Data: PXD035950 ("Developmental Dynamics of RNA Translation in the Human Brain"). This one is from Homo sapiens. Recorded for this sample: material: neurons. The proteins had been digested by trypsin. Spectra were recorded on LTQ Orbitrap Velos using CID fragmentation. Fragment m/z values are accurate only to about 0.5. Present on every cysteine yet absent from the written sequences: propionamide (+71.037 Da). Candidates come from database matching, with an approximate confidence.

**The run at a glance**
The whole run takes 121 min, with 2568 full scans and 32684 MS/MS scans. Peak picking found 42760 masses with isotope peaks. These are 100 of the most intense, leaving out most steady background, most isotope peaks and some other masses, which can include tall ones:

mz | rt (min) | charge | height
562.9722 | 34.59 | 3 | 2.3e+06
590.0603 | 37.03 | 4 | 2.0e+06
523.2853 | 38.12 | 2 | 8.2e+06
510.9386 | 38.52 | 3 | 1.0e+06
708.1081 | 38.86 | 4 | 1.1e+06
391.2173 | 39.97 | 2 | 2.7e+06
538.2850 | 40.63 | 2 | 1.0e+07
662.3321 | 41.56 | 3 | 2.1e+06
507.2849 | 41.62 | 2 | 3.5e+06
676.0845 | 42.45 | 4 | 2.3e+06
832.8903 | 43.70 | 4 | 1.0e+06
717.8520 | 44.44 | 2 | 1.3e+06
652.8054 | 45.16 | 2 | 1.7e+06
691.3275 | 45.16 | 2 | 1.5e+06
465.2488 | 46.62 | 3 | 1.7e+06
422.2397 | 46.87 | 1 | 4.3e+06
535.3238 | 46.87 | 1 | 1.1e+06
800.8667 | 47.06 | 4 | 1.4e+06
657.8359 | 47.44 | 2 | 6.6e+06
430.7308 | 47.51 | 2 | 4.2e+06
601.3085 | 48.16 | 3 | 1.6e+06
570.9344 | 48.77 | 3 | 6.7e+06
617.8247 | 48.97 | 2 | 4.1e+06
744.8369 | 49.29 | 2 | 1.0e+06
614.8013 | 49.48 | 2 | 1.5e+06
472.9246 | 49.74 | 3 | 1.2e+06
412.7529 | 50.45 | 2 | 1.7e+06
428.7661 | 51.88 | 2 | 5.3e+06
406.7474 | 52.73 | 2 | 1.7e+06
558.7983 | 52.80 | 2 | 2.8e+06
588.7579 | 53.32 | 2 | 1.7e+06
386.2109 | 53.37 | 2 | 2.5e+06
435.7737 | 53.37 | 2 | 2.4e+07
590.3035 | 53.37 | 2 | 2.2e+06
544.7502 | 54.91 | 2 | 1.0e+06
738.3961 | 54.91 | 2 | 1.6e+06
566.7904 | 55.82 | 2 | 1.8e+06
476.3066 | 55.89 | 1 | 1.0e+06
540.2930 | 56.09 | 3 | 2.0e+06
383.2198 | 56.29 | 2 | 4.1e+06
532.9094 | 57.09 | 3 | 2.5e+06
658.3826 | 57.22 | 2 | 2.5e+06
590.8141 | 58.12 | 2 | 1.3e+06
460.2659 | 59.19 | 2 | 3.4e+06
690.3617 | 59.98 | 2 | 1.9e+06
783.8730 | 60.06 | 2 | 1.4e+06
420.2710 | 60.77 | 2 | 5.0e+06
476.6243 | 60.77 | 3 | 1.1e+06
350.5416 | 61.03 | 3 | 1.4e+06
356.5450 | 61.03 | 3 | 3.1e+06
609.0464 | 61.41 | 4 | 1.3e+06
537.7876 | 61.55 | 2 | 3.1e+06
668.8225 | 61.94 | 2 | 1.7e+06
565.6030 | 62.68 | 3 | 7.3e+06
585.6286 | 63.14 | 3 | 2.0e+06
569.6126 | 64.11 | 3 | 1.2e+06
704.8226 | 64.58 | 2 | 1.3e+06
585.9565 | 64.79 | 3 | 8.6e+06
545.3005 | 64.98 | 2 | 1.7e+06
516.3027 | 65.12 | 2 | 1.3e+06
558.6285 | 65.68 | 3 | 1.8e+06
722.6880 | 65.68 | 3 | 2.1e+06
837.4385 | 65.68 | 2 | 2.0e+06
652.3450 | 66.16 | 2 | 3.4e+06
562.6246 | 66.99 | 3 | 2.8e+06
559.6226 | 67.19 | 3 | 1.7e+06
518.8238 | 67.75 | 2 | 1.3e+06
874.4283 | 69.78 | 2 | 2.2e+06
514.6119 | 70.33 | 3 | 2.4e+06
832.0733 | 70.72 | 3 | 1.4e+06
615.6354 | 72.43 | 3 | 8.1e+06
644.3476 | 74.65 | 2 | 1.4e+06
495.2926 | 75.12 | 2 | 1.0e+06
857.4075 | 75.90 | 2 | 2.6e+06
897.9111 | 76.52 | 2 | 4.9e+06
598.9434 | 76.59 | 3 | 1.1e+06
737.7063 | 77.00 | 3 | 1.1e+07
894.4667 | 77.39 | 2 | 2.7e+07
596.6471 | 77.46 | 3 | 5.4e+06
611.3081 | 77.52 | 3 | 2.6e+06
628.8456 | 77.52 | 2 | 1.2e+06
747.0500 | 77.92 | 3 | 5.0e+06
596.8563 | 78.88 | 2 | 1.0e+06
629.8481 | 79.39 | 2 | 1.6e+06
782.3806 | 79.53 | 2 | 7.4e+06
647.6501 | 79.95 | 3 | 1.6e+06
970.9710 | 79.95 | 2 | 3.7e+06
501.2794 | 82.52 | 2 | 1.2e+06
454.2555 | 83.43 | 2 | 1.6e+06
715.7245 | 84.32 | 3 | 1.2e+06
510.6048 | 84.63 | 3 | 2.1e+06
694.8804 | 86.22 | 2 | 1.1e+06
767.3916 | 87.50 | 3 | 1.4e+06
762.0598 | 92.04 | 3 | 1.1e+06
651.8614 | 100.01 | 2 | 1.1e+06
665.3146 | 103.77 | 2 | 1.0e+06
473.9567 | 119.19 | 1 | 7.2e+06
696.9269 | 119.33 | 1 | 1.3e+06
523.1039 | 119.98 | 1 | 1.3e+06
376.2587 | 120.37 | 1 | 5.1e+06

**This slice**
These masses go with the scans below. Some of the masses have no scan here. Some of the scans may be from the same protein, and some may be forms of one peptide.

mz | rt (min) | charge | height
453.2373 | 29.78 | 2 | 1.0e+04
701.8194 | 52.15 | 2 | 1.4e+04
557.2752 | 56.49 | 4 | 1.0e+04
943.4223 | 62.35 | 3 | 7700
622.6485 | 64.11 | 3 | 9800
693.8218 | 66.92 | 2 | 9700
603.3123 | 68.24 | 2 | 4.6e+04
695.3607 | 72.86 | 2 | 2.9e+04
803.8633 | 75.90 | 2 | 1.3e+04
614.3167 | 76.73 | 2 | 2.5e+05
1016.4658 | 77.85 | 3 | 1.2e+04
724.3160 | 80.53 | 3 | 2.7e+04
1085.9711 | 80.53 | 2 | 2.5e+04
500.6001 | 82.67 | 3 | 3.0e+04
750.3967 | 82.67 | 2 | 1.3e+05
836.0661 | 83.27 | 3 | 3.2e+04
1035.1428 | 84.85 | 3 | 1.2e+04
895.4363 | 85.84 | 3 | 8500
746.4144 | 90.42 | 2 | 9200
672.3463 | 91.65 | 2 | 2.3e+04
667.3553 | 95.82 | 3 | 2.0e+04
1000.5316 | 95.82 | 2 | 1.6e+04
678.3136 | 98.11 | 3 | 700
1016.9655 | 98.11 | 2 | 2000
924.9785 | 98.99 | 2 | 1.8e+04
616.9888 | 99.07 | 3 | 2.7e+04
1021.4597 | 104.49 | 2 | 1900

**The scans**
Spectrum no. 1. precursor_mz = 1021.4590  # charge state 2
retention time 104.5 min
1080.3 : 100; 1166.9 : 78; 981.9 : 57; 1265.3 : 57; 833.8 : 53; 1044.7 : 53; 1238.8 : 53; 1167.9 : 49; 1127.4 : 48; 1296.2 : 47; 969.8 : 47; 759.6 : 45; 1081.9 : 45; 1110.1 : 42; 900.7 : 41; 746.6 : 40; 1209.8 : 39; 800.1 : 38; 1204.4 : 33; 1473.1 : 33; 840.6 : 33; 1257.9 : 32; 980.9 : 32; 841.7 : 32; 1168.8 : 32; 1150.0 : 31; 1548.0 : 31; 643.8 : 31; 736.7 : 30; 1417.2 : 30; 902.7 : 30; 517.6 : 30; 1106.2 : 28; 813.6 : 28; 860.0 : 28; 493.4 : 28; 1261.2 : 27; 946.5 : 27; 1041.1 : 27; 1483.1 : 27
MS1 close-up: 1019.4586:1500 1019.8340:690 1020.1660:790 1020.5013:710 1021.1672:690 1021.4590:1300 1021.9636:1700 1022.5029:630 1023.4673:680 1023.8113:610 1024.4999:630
Interpretation: none found

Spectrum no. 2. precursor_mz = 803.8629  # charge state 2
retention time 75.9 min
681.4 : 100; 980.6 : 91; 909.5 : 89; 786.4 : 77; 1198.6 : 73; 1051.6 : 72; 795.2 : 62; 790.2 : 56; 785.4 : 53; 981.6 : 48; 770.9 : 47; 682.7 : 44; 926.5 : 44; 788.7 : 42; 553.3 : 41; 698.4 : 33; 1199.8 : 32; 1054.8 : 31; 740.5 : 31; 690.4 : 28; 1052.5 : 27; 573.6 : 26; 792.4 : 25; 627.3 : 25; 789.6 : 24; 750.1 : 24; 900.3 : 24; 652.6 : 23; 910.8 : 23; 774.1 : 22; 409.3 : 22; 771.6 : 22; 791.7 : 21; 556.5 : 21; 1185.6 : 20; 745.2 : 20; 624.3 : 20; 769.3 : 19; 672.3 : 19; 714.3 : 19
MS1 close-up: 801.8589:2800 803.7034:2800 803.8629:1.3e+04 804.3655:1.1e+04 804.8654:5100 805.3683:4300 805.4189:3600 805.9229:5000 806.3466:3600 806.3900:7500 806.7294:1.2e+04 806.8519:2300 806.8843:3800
Interpretation: YGGMFAAVEGAYENK
Reliability: 99%
Protein: Isoform LCRMP-1 of Dihydropyrimidinase-related protein 1 (CRMP1, Q14194-2)
Matched peaks: y4 at 553.3 | y5 at 624.3 | y6 at 681.4 | y8 at 909.5 | y9 at 980.6 | y10 at 1051.6 | y11 at 1198.6 | b4 at 409.3 | b6 at 627.3 | b7 at 698.4 | b9 at 926.5 | y7-H2O at 792.4 | precursor-H2O 2+ at 795.2 | y9 isotope at 981.6 | y10 isotope at 1052.5 | y11 isotope at 1199.8

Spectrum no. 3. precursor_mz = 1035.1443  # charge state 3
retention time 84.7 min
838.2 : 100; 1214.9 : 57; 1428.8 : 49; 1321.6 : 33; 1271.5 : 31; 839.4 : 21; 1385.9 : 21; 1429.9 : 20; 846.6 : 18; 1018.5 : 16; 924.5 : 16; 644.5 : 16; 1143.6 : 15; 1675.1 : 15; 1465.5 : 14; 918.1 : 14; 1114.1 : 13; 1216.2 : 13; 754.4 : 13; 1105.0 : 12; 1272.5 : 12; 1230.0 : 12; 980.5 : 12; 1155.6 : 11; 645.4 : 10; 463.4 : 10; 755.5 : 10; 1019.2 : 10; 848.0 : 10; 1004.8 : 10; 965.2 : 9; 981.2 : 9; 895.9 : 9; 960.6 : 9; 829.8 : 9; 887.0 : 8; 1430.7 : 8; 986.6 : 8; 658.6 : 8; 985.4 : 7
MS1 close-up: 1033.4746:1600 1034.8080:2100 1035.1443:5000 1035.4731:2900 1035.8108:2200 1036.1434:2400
Interpretation: FWEVISDEHGIDPTGTYHGDSDLQLDR isolated at M+1
Reliability: 90%
Protein: Tubulin beta chain (TUBB, P07437)
Matched peaks: y5 at 644.5 | y7 at 846.6 | y9 at 1018.5 | y10 at 1155.6 | y15 at 1675.1 | y15 2+ at 838.2 | y16 2+ at 895.9 | y18 2+ at 980.5 | y22 2+ at 1214.9 | y23 2+ at 1271.5 | y23 3+ at 848.0 | b3 at 463.4 | b9 at 1143.6 | b12 at 1428.8 | b22 2+ at 1230.0 | b13-H2O 2+ at 754.4 | b12 isotope at 1429.9

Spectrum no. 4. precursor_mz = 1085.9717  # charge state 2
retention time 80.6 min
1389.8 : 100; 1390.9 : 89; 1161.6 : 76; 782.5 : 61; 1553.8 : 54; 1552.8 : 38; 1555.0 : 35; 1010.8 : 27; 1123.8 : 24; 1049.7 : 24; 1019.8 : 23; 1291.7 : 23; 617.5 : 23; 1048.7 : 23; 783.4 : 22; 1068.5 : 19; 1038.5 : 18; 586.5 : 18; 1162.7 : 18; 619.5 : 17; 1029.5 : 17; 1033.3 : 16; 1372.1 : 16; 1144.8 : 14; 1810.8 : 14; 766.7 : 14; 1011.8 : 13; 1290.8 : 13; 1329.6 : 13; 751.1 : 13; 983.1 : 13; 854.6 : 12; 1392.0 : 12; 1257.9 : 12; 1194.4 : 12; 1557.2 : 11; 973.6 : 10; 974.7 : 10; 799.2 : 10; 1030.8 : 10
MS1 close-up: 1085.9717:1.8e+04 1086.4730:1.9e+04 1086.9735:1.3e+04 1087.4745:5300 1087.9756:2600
Interpretation: ELGM[Oxidation]EEEDVIEVYQEQTGG
Reliability: 90%
Protein: Small ubiquitin-related modifier 1 (SUMO1, P63165)
Matched peaks: y6 at 619.5 | y7 at 782.5 | y9 at 1010.8 | y10 at 1123.8 | b9 at 1048.7 | b10 at 1161.6 | b11 at 1290.8 | b12 at 1389.8 | b13 at 1552.8 | y7 isotope at 783.4 | y9 isotope at 1011.8 | b10 isotope at 1162.7 | b12 isotope at 1390.9

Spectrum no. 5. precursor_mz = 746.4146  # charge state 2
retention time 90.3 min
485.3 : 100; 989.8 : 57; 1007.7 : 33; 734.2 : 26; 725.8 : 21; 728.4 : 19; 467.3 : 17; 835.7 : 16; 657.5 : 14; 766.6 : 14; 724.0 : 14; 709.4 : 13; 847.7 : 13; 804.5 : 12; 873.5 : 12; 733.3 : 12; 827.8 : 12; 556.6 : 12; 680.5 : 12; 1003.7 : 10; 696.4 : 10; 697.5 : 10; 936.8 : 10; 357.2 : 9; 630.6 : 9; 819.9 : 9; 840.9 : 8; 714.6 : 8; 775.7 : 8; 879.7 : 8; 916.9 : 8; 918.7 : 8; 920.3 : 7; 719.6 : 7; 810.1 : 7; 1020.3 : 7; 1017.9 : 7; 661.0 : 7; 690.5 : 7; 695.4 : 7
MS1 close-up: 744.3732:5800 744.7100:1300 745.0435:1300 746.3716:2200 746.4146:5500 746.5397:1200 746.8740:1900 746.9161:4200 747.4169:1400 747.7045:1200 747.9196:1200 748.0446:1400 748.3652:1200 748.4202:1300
Interpretation: AVYAFLGLTAPPGSK
Reliability: 65%
Protein: Adapter SH3BGRL (SH3BGRL, O75368), if the peptide is right
Matched peaks: y5 at 485.3 | y6 at 556.6 | y7 at 657.5 | y9 at 827.8 | b8 at 835.7 | b9 at 936.8 | b10 at 1007.7 | b9-H2O at 918.7 | b10-H2O at 989.8

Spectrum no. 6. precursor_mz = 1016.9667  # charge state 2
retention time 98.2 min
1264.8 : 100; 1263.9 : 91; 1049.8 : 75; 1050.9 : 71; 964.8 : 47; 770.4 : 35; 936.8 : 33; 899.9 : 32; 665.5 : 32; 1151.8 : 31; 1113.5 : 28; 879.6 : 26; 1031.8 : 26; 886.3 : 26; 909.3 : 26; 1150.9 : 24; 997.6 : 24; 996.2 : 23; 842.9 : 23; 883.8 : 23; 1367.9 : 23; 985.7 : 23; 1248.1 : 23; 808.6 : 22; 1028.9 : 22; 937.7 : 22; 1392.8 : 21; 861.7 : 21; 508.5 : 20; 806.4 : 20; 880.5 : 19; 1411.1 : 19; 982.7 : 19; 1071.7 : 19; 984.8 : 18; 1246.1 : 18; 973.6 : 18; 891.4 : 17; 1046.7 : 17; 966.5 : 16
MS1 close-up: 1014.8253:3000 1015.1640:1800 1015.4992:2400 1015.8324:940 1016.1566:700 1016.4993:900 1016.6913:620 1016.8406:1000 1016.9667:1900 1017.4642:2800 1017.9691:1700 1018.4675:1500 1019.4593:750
Interpretation: YKDEDGDLITIFDSSDLS
Reliability: 90%
Protein: Protein TFG (TFG, Q92734)
Matched peaks: y5 at 508.5 | y7 at 770.4 | y8 at 883.8 | y9 at 984.8 | b8 at 936.8 | b9 at 1049.8 | b10 at 1150.9 | b11 at 1263.9 | b12 at 1411.1 | b17 2+ at 964.8 | b7-NH3 at 806.4 | b9-H2O at 1031.8 | b12-H2O at 1392.8 | b8 isotope at 937.7

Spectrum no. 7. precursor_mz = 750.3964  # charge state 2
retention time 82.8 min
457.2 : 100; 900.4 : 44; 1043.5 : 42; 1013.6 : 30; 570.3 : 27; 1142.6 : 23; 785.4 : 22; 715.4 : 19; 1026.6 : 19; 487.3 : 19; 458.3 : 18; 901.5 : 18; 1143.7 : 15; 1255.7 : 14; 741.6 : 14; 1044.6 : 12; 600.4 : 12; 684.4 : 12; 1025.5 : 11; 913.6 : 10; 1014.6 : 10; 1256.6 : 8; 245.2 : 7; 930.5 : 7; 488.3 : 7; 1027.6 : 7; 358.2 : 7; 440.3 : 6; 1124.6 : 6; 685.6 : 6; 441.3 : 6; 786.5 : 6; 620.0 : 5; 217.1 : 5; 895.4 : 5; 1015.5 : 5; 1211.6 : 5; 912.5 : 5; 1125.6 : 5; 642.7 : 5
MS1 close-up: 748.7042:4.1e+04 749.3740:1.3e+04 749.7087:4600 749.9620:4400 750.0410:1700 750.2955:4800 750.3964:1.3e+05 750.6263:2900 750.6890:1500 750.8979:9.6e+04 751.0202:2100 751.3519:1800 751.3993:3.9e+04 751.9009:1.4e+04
Interpretation: PFLELDTNLPANR
Reliability: 99%
Protein: D-dopachrome decarboxylase (DDT, P30046) (or a close relative)
Matched peaks: y4 at 457.2 | y5 at 570.3 | y6 at 684.4 | y7 at 785.4 | y8 at 900.4 | y9 at 1013.6 | y10 at 1142.6 | y11 at 1255.7 | b2 at 245.2 | b3 at 358.2 | b4 at 487.3 | b5 at 600.4 | b6 at 715.4 | b8 at 930.5 | b9 at 1043.5 | b11 at 1211.6 | y4-NH3 at 440.3 | y10-H2O at 1124.6 | b8-H2O at 912.5 | b8-NH3 at 913.6 | b9-H2O at 1025.5 | b9-NH3 at 1026.6 | a2 at 217.1 | precursor-H2O 2+ at 741.6 | y4 isotope at 458.3 | b4 isotope at 488.3 | y6 isotope at 685.6 | y7 isotope at 786.5 | y8 isotope at 901.5 | y9 isotope at 1014.6 | b9-NH3 isotope at 1027.6 | b9 isotope at 1044.6 | y10 isotope at 1143.7 | y11 isotope at 1256.6

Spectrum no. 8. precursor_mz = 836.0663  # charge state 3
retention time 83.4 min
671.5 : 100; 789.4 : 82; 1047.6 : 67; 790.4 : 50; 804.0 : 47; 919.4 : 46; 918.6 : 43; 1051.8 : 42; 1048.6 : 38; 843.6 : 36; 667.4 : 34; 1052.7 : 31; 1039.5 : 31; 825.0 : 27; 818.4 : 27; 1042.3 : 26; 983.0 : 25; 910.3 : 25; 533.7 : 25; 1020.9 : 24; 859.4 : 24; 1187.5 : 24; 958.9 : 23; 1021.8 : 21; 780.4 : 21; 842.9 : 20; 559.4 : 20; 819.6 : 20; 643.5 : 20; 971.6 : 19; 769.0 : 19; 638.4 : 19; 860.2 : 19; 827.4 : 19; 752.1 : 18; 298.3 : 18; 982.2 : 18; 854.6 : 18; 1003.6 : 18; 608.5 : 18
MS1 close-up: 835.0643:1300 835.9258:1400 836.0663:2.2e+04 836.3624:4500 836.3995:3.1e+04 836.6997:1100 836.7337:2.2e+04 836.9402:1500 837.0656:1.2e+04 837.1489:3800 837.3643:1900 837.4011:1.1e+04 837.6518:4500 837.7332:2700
Interpretation: LLDSLEPPGEPGPSTNIPENDTVD
Reliability: 60%
Protein: Protein TFG (TFG, Q92734), if the peptide is right
Matched peaks: y7 at 789.4 | b6 at 671.5 | b10 at 1051.8 | b17 2+ at 859.4 | b20-H2O 2+ at 1020.9 | b23 2+ or y11-NH3 at 1187.5 | y7 isotope at 790.4 | b10 isotope at 1052.7

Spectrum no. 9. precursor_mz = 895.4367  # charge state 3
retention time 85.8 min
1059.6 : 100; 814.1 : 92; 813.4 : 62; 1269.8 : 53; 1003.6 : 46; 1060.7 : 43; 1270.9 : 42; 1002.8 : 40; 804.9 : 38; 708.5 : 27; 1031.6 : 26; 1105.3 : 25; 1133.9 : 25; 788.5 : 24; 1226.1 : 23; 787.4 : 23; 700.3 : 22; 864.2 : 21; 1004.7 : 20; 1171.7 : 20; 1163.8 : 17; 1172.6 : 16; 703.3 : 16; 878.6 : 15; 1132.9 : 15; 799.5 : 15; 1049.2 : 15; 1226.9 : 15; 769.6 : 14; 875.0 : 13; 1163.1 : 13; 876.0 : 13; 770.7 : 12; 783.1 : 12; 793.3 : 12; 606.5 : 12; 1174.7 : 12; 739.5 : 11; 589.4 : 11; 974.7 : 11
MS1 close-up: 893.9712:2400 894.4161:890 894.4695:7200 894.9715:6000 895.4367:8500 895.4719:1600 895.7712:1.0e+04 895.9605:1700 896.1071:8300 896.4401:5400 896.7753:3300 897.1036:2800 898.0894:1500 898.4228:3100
Interpretation: ENVPENSRPATGYPLPPQIFNESQ
Reliability: 90%
Protein: Adapter SH3BGRL (SH3BGRL, O75368)
Matched peaks: y9 at 1059.6 | y21 2+ at 1171.7 | b13 2+ at 708.5 | b15 2+ at 813.4 | b18 2+ at 974.7 | b22 2+ at 1226.1 | y11 or b23 2+ at 1269.8 | y9 isotope at 1060.7

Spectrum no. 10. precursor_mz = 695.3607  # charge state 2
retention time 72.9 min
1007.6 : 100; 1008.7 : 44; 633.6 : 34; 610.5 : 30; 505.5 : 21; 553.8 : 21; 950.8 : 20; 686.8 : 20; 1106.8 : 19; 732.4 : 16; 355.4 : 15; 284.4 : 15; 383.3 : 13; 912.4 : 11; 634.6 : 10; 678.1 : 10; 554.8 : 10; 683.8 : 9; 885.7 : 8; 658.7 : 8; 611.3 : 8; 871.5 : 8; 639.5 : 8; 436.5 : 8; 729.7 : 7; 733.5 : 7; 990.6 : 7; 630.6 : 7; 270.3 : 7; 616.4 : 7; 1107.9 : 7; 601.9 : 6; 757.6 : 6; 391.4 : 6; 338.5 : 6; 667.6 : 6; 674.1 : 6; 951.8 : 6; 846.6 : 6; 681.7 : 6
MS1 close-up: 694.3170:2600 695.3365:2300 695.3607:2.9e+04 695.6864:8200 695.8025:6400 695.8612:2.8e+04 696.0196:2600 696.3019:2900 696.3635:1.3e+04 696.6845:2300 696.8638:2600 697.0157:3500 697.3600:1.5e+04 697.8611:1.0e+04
Interpretation: LGLVGW[Dioxidation]VQNTDR
Reliability: 90%
Protein: Acylphosphatase-1 (ACYP1, P07311)
Matched peaks: y3 at 391.4 | y4 at 505.5 | y5 at 633.6 | y6 at 732.4 | y7 at 950.8 | y8 at 1007.6 | y9 at 1106.8 | y10 2+ at 610.5 | b3 at 284.4 | b4 at 383.3 | b6 at 658.7 | b7 at 757.6 | b8 at 885.7 | y5-NH3 at 616.4 | y8-NH3 at 990.6 | a4 at 355.4 | a7 at 729.7 | precursor-H2O 2+ at 686.8 | y5 isotope at 634.6 | y6 isotope at 733.5 | y7 isotope at 951.8 | y8 isotope at 1008.7 | y9 isotope at 1107.9

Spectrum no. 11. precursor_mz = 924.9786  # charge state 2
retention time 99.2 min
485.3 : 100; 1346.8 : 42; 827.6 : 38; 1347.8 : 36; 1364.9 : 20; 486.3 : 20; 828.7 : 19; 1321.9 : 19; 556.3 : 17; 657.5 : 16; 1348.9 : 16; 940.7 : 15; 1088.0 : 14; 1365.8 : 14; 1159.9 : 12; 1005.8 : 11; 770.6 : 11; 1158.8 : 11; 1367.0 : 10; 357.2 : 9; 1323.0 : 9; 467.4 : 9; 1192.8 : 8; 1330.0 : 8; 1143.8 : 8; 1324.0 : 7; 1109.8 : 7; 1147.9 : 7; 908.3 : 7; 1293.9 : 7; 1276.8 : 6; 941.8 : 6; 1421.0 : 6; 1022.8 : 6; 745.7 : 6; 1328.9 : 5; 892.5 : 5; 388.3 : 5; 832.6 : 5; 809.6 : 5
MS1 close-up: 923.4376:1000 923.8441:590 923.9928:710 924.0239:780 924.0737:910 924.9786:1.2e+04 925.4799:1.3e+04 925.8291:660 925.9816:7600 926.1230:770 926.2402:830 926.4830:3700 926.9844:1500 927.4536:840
Interpretation: ENNAVYAFLGLTAPPGSK
Reliability: 99%
Protein: Adapter SH3BGRL (SH3BGRL, O75368)
Matched peaks: y4 at 388.3 | y5 at 485.3 | y6 at 556.3 | y7 at 657.5 | y8 at 770.6 | y9 at 827.6 | y10 at 940.7 | y12 at 1158.8 | y13 at 1321.9 | y14 at 1421.0 | b9 at 1022.8 | b11 at 1192.8 | b12 at 1293.9 | b13 at 1364.9 | y5-H2O at 467.4 | y9-H2O at 809.6 | b8-NH3 at 892.5 | b12-NH3 at 1276.8 | b13-H2O at 1346.8 | y5 isotope at 486.3 | y9 isotope at 828.7 | y10 isotope at 941.8 | y13 isotope at 1323.0 | b13-H2O isotope at 1347.8 | b13 isotope at 1365.8

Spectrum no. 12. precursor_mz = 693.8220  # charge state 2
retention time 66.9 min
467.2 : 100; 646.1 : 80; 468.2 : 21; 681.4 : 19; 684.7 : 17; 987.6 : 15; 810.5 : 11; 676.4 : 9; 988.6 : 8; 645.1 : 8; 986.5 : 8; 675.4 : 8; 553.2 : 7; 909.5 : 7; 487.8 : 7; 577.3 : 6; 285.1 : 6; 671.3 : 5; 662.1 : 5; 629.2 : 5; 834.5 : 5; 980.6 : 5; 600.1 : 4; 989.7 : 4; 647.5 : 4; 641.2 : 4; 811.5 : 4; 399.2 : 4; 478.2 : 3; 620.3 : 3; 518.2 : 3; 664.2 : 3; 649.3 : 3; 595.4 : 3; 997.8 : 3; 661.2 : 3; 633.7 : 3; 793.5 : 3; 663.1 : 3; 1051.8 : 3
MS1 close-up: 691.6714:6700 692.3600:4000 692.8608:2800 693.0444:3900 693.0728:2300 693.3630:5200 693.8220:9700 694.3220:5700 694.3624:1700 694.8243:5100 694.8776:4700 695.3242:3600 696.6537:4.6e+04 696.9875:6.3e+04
Against scan 2, the neutral mass is about 220.08 Da lighter. Recurring here: that scan's y4, y6, y8 and y9. Moved by the same mass: scan 2's b7 to 478.2 (b5 here).
Interpretation: GMFAAVEGAYENK
Reliability: 99%
Protein: Isoform LCRMP-1 of Dihydropyrimidinase-related protein 1 (CRMP1, Q14194-2)
Matched peaks: y4 at 553.2 | y6 at 681.4 | y7 at 810.5 | y8 at 909.5 | y9 at 980.6 | b5 at 478.2 | b6 at 577.3 | b9 at 834.5 | y7-NH3 at 793.5 | precursor-H2O 2+ at 684.7 | y7 isotope at 811.5

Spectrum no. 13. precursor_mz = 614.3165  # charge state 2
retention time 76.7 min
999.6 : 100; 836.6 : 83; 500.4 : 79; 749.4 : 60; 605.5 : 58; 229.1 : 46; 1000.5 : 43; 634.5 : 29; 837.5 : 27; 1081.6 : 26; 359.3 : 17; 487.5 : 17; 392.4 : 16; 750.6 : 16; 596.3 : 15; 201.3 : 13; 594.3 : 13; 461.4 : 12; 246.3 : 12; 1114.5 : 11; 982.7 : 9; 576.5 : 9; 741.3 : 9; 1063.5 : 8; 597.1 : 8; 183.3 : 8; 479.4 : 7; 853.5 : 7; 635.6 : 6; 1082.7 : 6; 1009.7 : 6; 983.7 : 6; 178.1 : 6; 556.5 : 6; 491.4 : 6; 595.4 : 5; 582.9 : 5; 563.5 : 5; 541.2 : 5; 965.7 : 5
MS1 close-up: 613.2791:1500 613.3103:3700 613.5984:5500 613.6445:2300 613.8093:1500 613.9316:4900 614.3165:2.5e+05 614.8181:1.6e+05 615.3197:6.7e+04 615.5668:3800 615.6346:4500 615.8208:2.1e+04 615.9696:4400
Interpretation: LDYSDFQIVK
Reliability: 99%
Protein: Acylphosphatase-1 (ACYP1, P07311)
Matched peaks: y2 at 246.3 | y3 at 359.3 | y4 at 487.5 | y5 at 634.5 | y6 at 749.4 | y7 at 836.6 | y8 at 999.6 | y8 2+ at 500.4 | y9 at 1114.5 | b2 at 229.1 | b3 at 392.4 | b4 at 479.4 | b5 at 594.3 | b6 at 741.3 | b9 at 1081.6 | y8-H2O 2+ at 491.4 | b4-H2O at 461.4 | b5-H2O at 576.5 | b9-H2O at 1063.5 | a2 at 201.3 | b8 or y8-NH3 at 982.7 | precursor-H2O 2+ at 605.5 | b5 isotope at 595.4 | y5 isotope at 635.6 | y7 isotope at 837.5 | y8 isotope at 1000.5 | b9 isotope at 1082.7

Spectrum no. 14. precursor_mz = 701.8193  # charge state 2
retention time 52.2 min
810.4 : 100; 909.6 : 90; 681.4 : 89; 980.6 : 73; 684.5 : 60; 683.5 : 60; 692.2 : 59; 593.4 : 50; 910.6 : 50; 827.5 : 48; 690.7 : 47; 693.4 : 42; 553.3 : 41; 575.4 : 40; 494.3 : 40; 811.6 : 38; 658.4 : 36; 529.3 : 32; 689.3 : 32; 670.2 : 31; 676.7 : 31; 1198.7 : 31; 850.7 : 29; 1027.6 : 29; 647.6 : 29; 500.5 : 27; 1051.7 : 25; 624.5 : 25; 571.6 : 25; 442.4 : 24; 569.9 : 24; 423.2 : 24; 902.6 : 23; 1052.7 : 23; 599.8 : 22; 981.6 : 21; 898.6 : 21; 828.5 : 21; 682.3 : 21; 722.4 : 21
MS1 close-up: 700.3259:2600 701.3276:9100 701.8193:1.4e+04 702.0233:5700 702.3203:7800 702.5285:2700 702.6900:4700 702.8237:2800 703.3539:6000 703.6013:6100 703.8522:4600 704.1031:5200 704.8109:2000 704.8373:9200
Against scan 12, the neutral mass is about 15.99 Da heavier. Shared peaks include that scan's y4, y6, y7, y8 and y9. Shifted by that mass: that scan's b5 to 494.3, b6 to 593.4.
Interpretation: GM[Oxidation]FAAVEGAYENK
Reliability: 99%
Protein: Isoform LCRMP-1 of Dihydropyrimidinase-related protein 1 (CRMP1, Q14194-2)
Matched peaks: y4 at 553.3 | y5 at 624.5 | y6 at 681.4 | y7 at 810.4 | y8 at 909.6 | y9 at 980.6 | y10 at 1051.7 | y11 at 1198.7 | y11 2+ at 599.8 | b4 at 423.2 | b5 at 494.3 | b6 at 593.4 | b7 at 722.4 | b6-H2O at 575.4 | y6 isotope at 682.3 | y7 isotope at 811.6 | y8 isotope at 910.6 | y9 isotope at 981.6

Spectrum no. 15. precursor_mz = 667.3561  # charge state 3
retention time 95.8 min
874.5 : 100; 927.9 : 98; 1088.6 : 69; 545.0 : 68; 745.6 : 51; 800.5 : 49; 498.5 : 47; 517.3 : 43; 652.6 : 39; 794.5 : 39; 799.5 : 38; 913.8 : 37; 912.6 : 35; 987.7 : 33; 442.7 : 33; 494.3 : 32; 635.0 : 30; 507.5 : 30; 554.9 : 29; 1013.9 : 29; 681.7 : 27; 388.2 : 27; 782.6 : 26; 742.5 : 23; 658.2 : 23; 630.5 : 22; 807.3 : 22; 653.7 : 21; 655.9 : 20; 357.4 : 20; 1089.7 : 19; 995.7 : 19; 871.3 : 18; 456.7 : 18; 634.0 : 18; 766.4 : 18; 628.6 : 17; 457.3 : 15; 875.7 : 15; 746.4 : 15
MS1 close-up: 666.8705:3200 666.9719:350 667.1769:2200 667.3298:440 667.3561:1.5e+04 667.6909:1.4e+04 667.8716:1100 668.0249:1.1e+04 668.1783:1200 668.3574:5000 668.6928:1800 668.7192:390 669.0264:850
Interpretation: LQDLTNNITLEDLEQLK
Reliability: 99%
Protein: Astrocytic phosphoprotein PEA-15 (PEA15, Q15121)
Matched peaks: y3 at 388.2 | y4 at 517.3 | y5 at 630.5 | y6 at 745.6 | y7 at 874.5 | y8 at 987.7 | y8 2+ at 494.3 | y9 at 1088.6 | y9 2+ at 545.0 | b3 at 357.4 | b7 at 799.5 | b8 at 912.6 | b8 2+ at 456.7 | b9 2+ at 507.5 | b11 2+ at 628.6 | b13 2+ at 742.5 | b14 2+ at 807.3 | b16 2+ at 927.9 | b9-H2O 2+ at 498.5 | b10-H2O 2+ at 554.9 | b15 2+ or y15-H2O 2+ at 871.3 | y7 isotope at 875.7 | y9 isotope at 1089.7

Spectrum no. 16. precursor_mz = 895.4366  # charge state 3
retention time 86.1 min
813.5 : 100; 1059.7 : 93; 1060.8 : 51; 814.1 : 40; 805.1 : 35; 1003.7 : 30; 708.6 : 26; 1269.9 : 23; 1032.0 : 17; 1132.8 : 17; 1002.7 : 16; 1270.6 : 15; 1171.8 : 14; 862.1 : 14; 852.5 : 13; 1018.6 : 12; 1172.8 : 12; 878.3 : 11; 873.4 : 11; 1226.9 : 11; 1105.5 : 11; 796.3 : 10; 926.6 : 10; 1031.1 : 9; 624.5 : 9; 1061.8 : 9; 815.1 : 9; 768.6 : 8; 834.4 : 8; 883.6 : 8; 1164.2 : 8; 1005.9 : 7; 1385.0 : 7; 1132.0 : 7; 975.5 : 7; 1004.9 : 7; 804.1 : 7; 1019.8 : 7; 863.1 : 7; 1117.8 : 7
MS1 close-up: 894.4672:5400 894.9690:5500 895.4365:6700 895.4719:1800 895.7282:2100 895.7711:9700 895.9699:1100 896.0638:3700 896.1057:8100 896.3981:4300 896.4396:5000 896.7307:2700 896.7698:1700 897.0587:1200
The same precursor as scan 9 and at about the same time. Recurring here: scan 9's b13 2+, b15 2+, y9 and y21 2+.
Interpretation: ENVPENSRPATGYPLPPQIFNESQ
Reliability: 90%
Protein: Adapter SH3BGRL (SH3BGRL, O75368)
Matched peaks: y5 at 624.5 | y9 at 1059.7 | y10 at 1172.8 | y21 2+ at 1171.8 | b8 at 926.6 | b13 2+ at 708.6 | b15 2+ at 813.5 | b16 2+ at 862.1 | b19 2+ at 1031.1 | y11 or b23 2+ at 1269.9 | y9 isotope at 1060.8

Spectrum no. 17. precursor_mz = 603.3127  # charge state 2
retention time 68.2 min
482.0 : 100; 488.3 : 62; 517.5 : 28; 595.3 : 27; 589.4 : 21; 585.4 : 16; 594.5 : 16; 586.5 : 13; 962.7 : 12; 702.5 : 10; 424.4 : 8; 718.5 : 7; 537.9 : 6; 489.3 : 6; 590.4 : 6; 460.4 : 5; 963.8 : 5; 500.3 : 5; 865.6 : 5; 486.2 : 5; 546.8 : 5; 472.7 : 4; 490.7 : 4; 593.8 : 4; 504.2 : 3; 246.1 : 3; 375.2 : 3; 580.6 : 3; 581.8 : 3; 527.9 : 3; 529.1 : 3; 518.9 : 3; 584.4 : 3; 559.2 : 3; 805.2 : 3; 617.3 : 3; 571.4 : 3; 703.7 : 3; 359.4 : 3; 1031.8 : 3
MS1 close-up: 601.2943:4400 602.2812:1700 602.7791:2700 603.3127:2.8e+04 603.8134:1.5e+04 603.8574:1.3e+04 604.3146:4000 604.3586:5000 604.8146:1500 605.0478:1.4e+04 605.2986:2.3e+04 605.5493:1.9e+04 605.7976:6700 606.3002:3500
Interpretation: LM[Oxidation]EAKELEAR
Reliability: 95%
Protein: Glutamate receptor ionotropic, NMDA 1 (GRIN1, Q05586)
Matched peaks: y2 at 246.1 | y3 at 375.2 | y4 at 488.3 | y5 at 617.3 | y9 2+ at 546.8 | b5 at 589.4 | b6 at 718.5 | b5-H2O at 571.4 | precursor-H2O 2+ at 594.5 | y4 isotope at 489.3 | b5 isotope at 590.4

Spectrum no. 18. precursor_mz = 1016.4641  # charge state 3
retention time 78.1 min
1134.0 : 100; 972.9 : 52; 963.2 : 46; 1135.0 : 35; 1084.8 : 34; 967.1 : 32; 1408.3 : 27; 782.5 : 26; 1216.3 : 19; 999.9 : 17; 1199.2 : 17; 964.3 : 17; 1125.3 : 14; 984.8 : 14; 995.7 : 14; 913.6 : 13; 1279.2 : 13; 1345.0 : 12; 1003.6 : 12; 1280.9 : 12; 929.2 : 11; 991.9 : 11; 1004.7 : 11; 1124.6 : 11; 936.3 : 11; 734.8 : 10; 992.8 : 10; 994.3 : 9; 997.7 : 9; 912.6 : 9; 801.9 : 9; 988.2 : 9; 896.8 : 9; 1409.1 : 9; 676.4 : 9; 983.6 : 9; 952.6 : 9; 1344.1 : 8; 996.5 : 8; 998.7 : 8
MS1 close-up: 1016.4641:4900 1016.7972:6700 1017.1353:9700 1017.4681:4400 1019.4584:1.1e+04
Interpretation: IADNHTPKELGM[Oxidation]EEEDVIEVYQEQTGG
Reliability: 60%
Protein: Small ubiquitin-related modifier 1 (SUMO1, P63165), if the peptide is right
Matched peaks: b16 2+ at 913.6 | b17 2+ at 963.2 | b20 2+ at 1134.0 | b22 2+ at 1279.2 | b23 2+ at 1344.1 | b20-H2O 2+ at 1124.6 | y7 or b14-H2O 2+ at 782.5 | b25 3+ or y26-H2O 3+ at 972.9

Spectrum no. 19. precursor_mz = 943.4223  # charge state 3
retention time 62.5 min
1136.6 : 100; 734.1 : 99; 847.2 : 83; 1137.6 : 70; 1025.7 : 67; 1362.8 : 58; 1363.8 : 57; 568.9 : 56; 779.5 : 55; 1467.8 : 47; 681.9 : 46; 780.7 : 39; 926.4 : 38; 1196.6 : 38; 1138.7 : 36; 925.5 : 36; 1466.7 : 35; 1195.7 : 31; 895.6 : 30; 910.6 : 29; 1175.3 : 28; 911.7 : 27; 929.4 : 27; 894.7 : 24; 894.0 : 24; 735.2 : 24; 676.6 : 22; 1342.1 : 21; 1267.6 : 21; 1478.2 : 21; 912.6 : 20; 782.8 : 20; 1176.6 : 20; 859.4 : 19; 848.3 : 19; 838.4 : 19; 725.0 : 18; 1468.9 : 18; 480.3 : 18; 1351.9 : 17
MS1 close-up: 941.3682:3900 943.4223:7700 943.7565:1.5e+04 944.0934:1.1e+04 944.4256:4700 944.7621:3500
Interpretation: RPPEPTTPW[Dioxidation]QEDPEPEDENLYEK
Reliability: 35%
Protein: NADH dehydrogenase [ubiquinone] 1 beta subcomplex subunit 11, mitochondrial (NDUFB11, Q9NX14), if the peptide is right
Matched peaks: y7 at 910.6 | y9 at 1136.6 | y9 2+ at 568.9 | y11 at 1362.8 | y11 2+ at 681.9 | y16 2+ at 1025.7 | y19 2+ at 1175.3 | b4 at 480.3 | b7 at 779.5 | b11 2+ at 676.6 | b12 at 1466.7 | b12 2+ at 734.1 | b13 2+ at 782.8 | b14 2+ at 847.2 | b15 2+ at 895.6 | b20 2+ at 1195.7 | b12-H2O 2+ at 725.0 | y9 isotope at 1137.6 | y11 isotope at 1363.8

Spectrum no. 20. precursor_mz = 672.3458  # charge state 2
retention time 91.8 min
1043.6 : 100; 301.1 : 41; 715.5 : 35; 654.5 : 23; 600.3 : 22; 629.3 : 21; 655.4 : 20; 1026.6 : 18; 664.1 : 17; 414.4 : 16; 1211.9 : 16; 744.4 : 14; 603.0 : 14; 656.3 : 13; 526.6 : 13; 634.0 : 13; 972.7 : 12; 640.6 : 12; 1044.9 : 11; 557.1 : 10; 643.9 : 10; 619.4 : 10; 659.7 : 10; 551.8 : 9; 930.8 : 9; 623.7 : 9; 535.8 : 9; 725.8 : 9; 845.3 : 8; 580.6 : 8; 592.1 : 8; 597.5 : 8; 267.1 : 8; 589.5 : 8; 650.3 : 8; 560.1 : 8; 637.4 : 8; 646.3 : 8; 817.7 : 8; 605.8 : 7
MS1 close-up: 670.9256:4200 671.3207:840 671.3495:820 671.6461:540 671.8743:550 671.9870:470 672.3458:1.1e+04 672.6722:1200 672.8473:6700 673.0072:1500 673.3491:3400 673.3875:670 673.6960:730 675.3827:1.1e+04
Against scan 7, the neutral mass is about 156.10 Da lighter. Shared peaks include that scan's b5, b6, b8, b9 and b11. Shifted by that mass: that scan's y4 to 301.1 (y3 here), y5 to 414.4 (y4 here), y7 to 629.3 (y6 here), y8 to 744.4 (y7 here).
Interpretation: PFLELDTNLPAN
Reliability: 85%
Protein: D-dopachrome decarboxylase (DDT, P30046) (or a close relative)
Matched peaks: y3 at 301.1 | y4 at 414.4 | y6 at 629.3 | y7 at 744.4 | b5 at 600.3 | b6 at 715.5 | b8 at 930.8 | b9 at 1043.6 | b11 at 1211.9 | b9-NH3 at 1026.6

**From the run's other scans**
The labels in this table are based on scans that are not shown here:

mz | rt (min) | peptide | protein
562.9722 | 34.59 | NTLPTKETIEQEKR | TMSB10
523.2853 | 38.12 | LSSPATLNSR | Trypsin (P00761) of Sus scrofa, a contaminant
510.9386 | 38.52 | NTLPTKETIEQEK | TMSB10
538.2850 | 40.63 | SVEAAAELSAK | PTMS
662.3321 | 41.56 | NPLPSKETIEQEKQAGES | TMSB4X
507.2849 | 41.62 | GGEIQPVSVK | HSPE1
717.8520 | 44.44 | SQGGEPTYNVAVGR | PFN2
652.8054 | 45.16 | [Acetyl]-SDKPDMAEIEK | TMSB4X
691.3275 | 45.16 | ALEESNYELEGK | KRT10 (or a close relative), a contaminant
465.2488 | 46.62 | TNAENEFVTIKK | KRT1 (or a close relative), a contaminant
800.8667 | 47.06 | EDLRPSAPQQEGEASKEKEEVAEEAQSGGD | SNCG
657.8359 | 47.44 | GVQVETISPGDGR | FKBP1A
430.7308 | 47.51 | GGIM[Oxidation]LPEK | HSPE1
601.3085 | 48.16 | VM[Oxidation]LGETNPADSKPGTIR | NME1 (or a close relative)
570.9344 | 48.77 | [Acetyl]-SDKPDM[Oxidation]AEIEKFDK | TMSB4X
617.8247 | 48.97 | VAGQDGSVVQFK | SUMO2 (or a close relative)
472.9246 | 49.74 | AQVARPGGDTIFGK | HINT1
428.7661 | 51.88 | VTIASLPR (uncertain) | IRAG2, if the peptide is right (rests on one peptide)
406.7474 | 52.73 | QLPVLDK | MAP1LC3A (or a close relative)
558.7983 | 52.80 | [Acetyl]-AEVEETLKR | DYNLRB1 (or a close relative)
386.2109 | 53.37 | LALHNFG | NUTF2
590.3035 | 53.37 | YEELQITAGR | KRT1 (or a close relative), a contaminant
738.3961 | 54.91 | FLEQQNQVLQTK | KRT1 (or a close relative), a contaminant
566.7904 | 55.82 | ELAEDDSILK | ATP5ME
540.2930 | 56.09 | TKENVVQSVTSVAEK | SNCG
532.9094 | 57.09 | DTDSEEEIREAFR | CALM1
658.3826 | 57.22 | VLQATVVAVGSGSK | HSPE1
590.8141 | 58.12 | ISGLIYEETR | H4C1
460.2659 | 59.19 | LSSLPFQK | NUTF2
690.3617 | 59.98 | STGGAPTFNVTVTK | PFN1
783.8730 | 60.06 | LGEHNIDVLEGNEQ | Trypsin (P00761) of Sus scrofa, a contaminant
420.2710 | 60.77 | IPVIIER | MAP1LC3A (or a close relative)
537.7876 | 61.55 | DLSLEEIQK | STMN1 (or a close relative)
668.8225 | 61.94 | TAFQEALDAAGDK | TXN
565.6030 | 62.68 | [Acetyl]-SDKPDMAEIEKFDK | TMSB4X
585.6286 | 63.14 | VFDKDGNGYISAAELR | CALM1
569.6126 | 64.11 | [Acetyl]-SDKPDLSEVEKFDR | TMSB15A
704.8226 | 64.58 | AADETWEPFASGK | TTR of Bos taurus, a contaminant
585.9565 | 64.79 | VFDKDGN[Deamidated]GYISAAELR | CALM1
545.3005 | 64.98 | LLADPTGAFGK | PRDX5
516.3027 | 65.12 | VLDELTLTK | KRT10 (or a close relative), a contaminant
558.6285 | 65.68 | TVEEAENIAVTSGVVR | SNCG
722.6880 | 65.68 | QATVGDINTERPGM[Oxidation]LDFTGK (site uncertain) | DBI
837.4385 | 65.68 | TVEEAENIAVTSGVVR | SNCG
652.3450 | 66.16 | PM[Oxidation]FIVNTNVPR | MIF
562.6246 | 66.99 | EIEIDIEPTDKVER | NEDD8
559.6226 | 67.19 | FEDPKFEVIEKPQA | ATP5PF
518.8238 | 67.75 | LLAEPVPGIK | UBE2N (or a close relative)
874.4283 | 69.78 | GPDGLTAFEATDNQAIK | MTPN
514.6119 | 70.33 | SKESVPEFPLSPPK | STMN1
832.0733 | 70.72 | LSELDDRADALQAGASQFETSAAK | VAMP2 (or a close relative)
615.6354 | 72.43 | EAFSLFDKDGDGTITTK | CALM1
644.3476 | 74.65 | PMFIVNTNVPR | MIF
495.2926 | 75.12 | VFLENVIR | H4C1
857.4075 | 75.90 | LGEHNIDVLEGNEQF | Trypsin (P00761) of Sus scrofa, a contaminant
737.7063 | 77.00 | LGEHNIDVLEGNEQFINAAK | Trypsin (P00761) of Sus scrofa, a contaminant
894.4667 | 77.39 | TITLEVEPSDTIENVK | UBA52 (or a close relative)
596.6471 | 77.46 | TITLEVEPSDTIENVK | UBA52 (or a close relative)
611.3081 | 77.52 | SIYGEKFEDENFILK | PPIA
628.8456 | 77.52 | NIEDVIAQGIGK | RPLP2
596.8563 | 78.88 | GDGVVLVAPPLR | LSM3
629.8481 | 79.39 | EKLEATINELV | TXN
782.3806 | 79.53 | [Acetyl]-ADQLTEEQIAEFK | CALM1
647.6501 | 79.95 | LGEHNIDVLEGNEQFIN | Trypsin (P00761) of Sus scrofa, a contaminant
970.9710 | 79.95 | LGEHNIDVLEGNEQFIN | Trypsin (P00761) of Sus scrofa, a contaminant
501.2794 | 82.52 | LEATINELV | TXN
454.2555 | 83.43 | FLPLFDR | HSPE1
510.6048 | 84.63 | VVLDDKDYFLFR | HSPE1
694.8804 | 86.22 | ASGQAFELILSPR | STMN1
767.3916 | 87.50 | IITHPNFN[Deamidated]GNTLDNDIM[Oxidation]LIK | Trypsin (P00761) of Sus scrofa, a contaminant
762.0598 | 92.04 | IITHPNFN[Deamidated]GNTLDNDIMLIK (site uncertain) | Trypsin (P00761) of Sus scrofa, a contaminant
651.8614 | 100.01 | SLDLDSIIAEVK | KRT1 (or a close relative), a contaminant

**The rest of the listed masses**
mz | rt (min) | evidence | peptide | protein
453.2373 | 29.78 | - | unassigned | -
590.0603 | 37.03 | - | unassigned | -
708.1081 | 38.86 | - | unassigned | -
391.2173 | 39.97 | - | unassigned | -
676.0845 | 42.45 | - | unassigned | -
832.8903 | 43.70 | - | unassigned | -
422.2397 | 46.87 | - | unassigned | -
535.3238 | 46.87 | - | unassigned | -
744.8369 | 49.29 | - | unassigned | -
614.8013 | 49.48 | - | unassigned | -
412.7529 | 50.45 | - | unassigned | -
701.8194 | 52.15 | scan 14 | GM[Oxidation]FAAVEGAYENK | CRMP1
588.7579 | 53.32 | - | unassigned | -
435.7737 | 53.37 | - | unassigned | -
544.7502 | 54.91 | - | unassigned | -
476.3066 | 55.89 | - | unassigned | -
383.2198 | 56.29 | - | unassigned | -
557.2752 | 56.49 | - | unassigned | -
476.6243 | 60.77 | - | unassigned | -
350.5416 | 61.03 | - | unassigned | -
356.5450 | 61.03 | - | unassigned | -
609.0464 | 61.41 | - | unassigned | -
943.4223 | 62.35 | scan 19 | RPPEPTTPW[Dioxidation]QEDPEPEDENLYEK (only a guess) | NDUFB11, if the peptide is right
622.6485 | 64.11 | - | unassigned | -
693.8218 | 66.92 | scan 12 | GMFAAVEGAYENK | CRMP1
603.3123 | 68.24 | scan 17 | LM[Oxidation]EAKELEAR | GRIN1
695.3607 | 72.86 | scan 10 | LGLVGW[Dioxidation]VQNTDR | ACYP1
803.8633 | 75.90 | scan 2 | YGGMFAAVEGAYENK | CRMP1
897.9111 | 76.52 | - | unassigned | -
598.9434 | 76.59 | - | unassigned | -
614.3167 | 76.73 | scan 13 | LDYSDFQIVK | ACYP1
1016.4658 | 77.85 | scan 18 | IADNHTPKELGM[Oxidation]EEEDVIEVYQEQTGG (uncertain) | SUMO1, if the peptide is right
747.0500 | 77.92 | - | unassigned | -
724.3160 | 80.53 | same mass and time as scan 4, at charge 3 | ELGM[Oxidation]EEEDVIEVYQEQTGG | SUMO1
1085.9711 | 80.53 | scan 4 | ELGM[Oxidation]EEEDVIEVYQEQTGG | SUMO1
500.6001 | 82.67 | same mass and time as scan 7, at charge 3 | PFLELDTNLPANR | DDT (or a close relative)
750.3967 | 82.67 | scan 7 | PFLELDTNLPANR | DDT (or a close relative)
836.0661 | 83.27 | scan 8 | LLDSLEPPGEPGPSTNIPENDTVD (uncertain) | TFG, if the peptide is right
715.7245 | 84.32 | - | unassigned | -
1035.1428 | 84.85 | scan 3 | FWEVISDEHGIDPTGTYHGDSDLQLDR isolated at M+1 | TUBB
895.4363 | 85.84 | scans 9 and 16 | ENVPENSRPATGYPLPPQIFNESQ | SH3BGRL
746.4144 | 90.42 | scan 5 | AVYAFLGLTAPPGSK (uncertain) | SH3BGRL, if the peptide is right
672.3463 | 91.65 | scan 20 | PFLELDTNLPAN | DDT (or a close relative)
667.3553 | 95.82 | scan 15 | LQDLTNNITLEDLEQLK | PEA15
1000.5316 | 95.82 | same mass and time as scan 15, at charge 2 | LQDLTNNITLEDLEQLK | PEA15
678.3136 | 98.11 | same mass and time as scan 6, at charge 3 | YKDEDGDLITIFDSSDLS | TFG
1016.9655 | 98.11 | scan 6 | YKDEDGDLITIFDSSDLS | TFG
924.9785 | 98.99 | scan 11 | ENNAVYAFLGLTAPPGSK | SH3BGRL
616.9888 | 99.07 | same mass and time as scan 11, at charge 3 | ENNAVYAFLGLTAPPGSK | SH3BGRL
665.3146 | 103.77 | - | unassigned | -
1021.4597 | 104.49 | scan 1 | unassigned | -
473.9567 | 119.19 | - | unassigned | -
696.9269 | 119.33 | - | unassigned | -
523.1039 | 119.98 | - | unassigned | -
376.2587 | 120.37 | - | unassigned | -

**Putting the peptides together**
- Scans 2, 12 and 14: 2 peptides of Isoform LCRMP-1 of Dihydropyrimidinase-related protein 1 (CRMP1, Q14194-2). These scans cover residues 32-46 of its 686 residues.
- Scans 7 and 20: 2 peptides of D-dopachrome decarboxylase (DDT, P30046). These scans cover residues 2-14 of its 118 residues. Each could also come from a close relative.
- Scans 9, 11 and 16: 2 peptides of Adapter SH3BGRL (SH3BGRL, O75368). These scans cover residues 51-74 and 87-104 of its 114 residues. Scan 5 may belong here too.
- Scans 10 and 13: 2 peptides of Acylphosphatase-1 (ACYP1, P07311). These scans cover residues 34-45 and 90-99 of its 99 residues.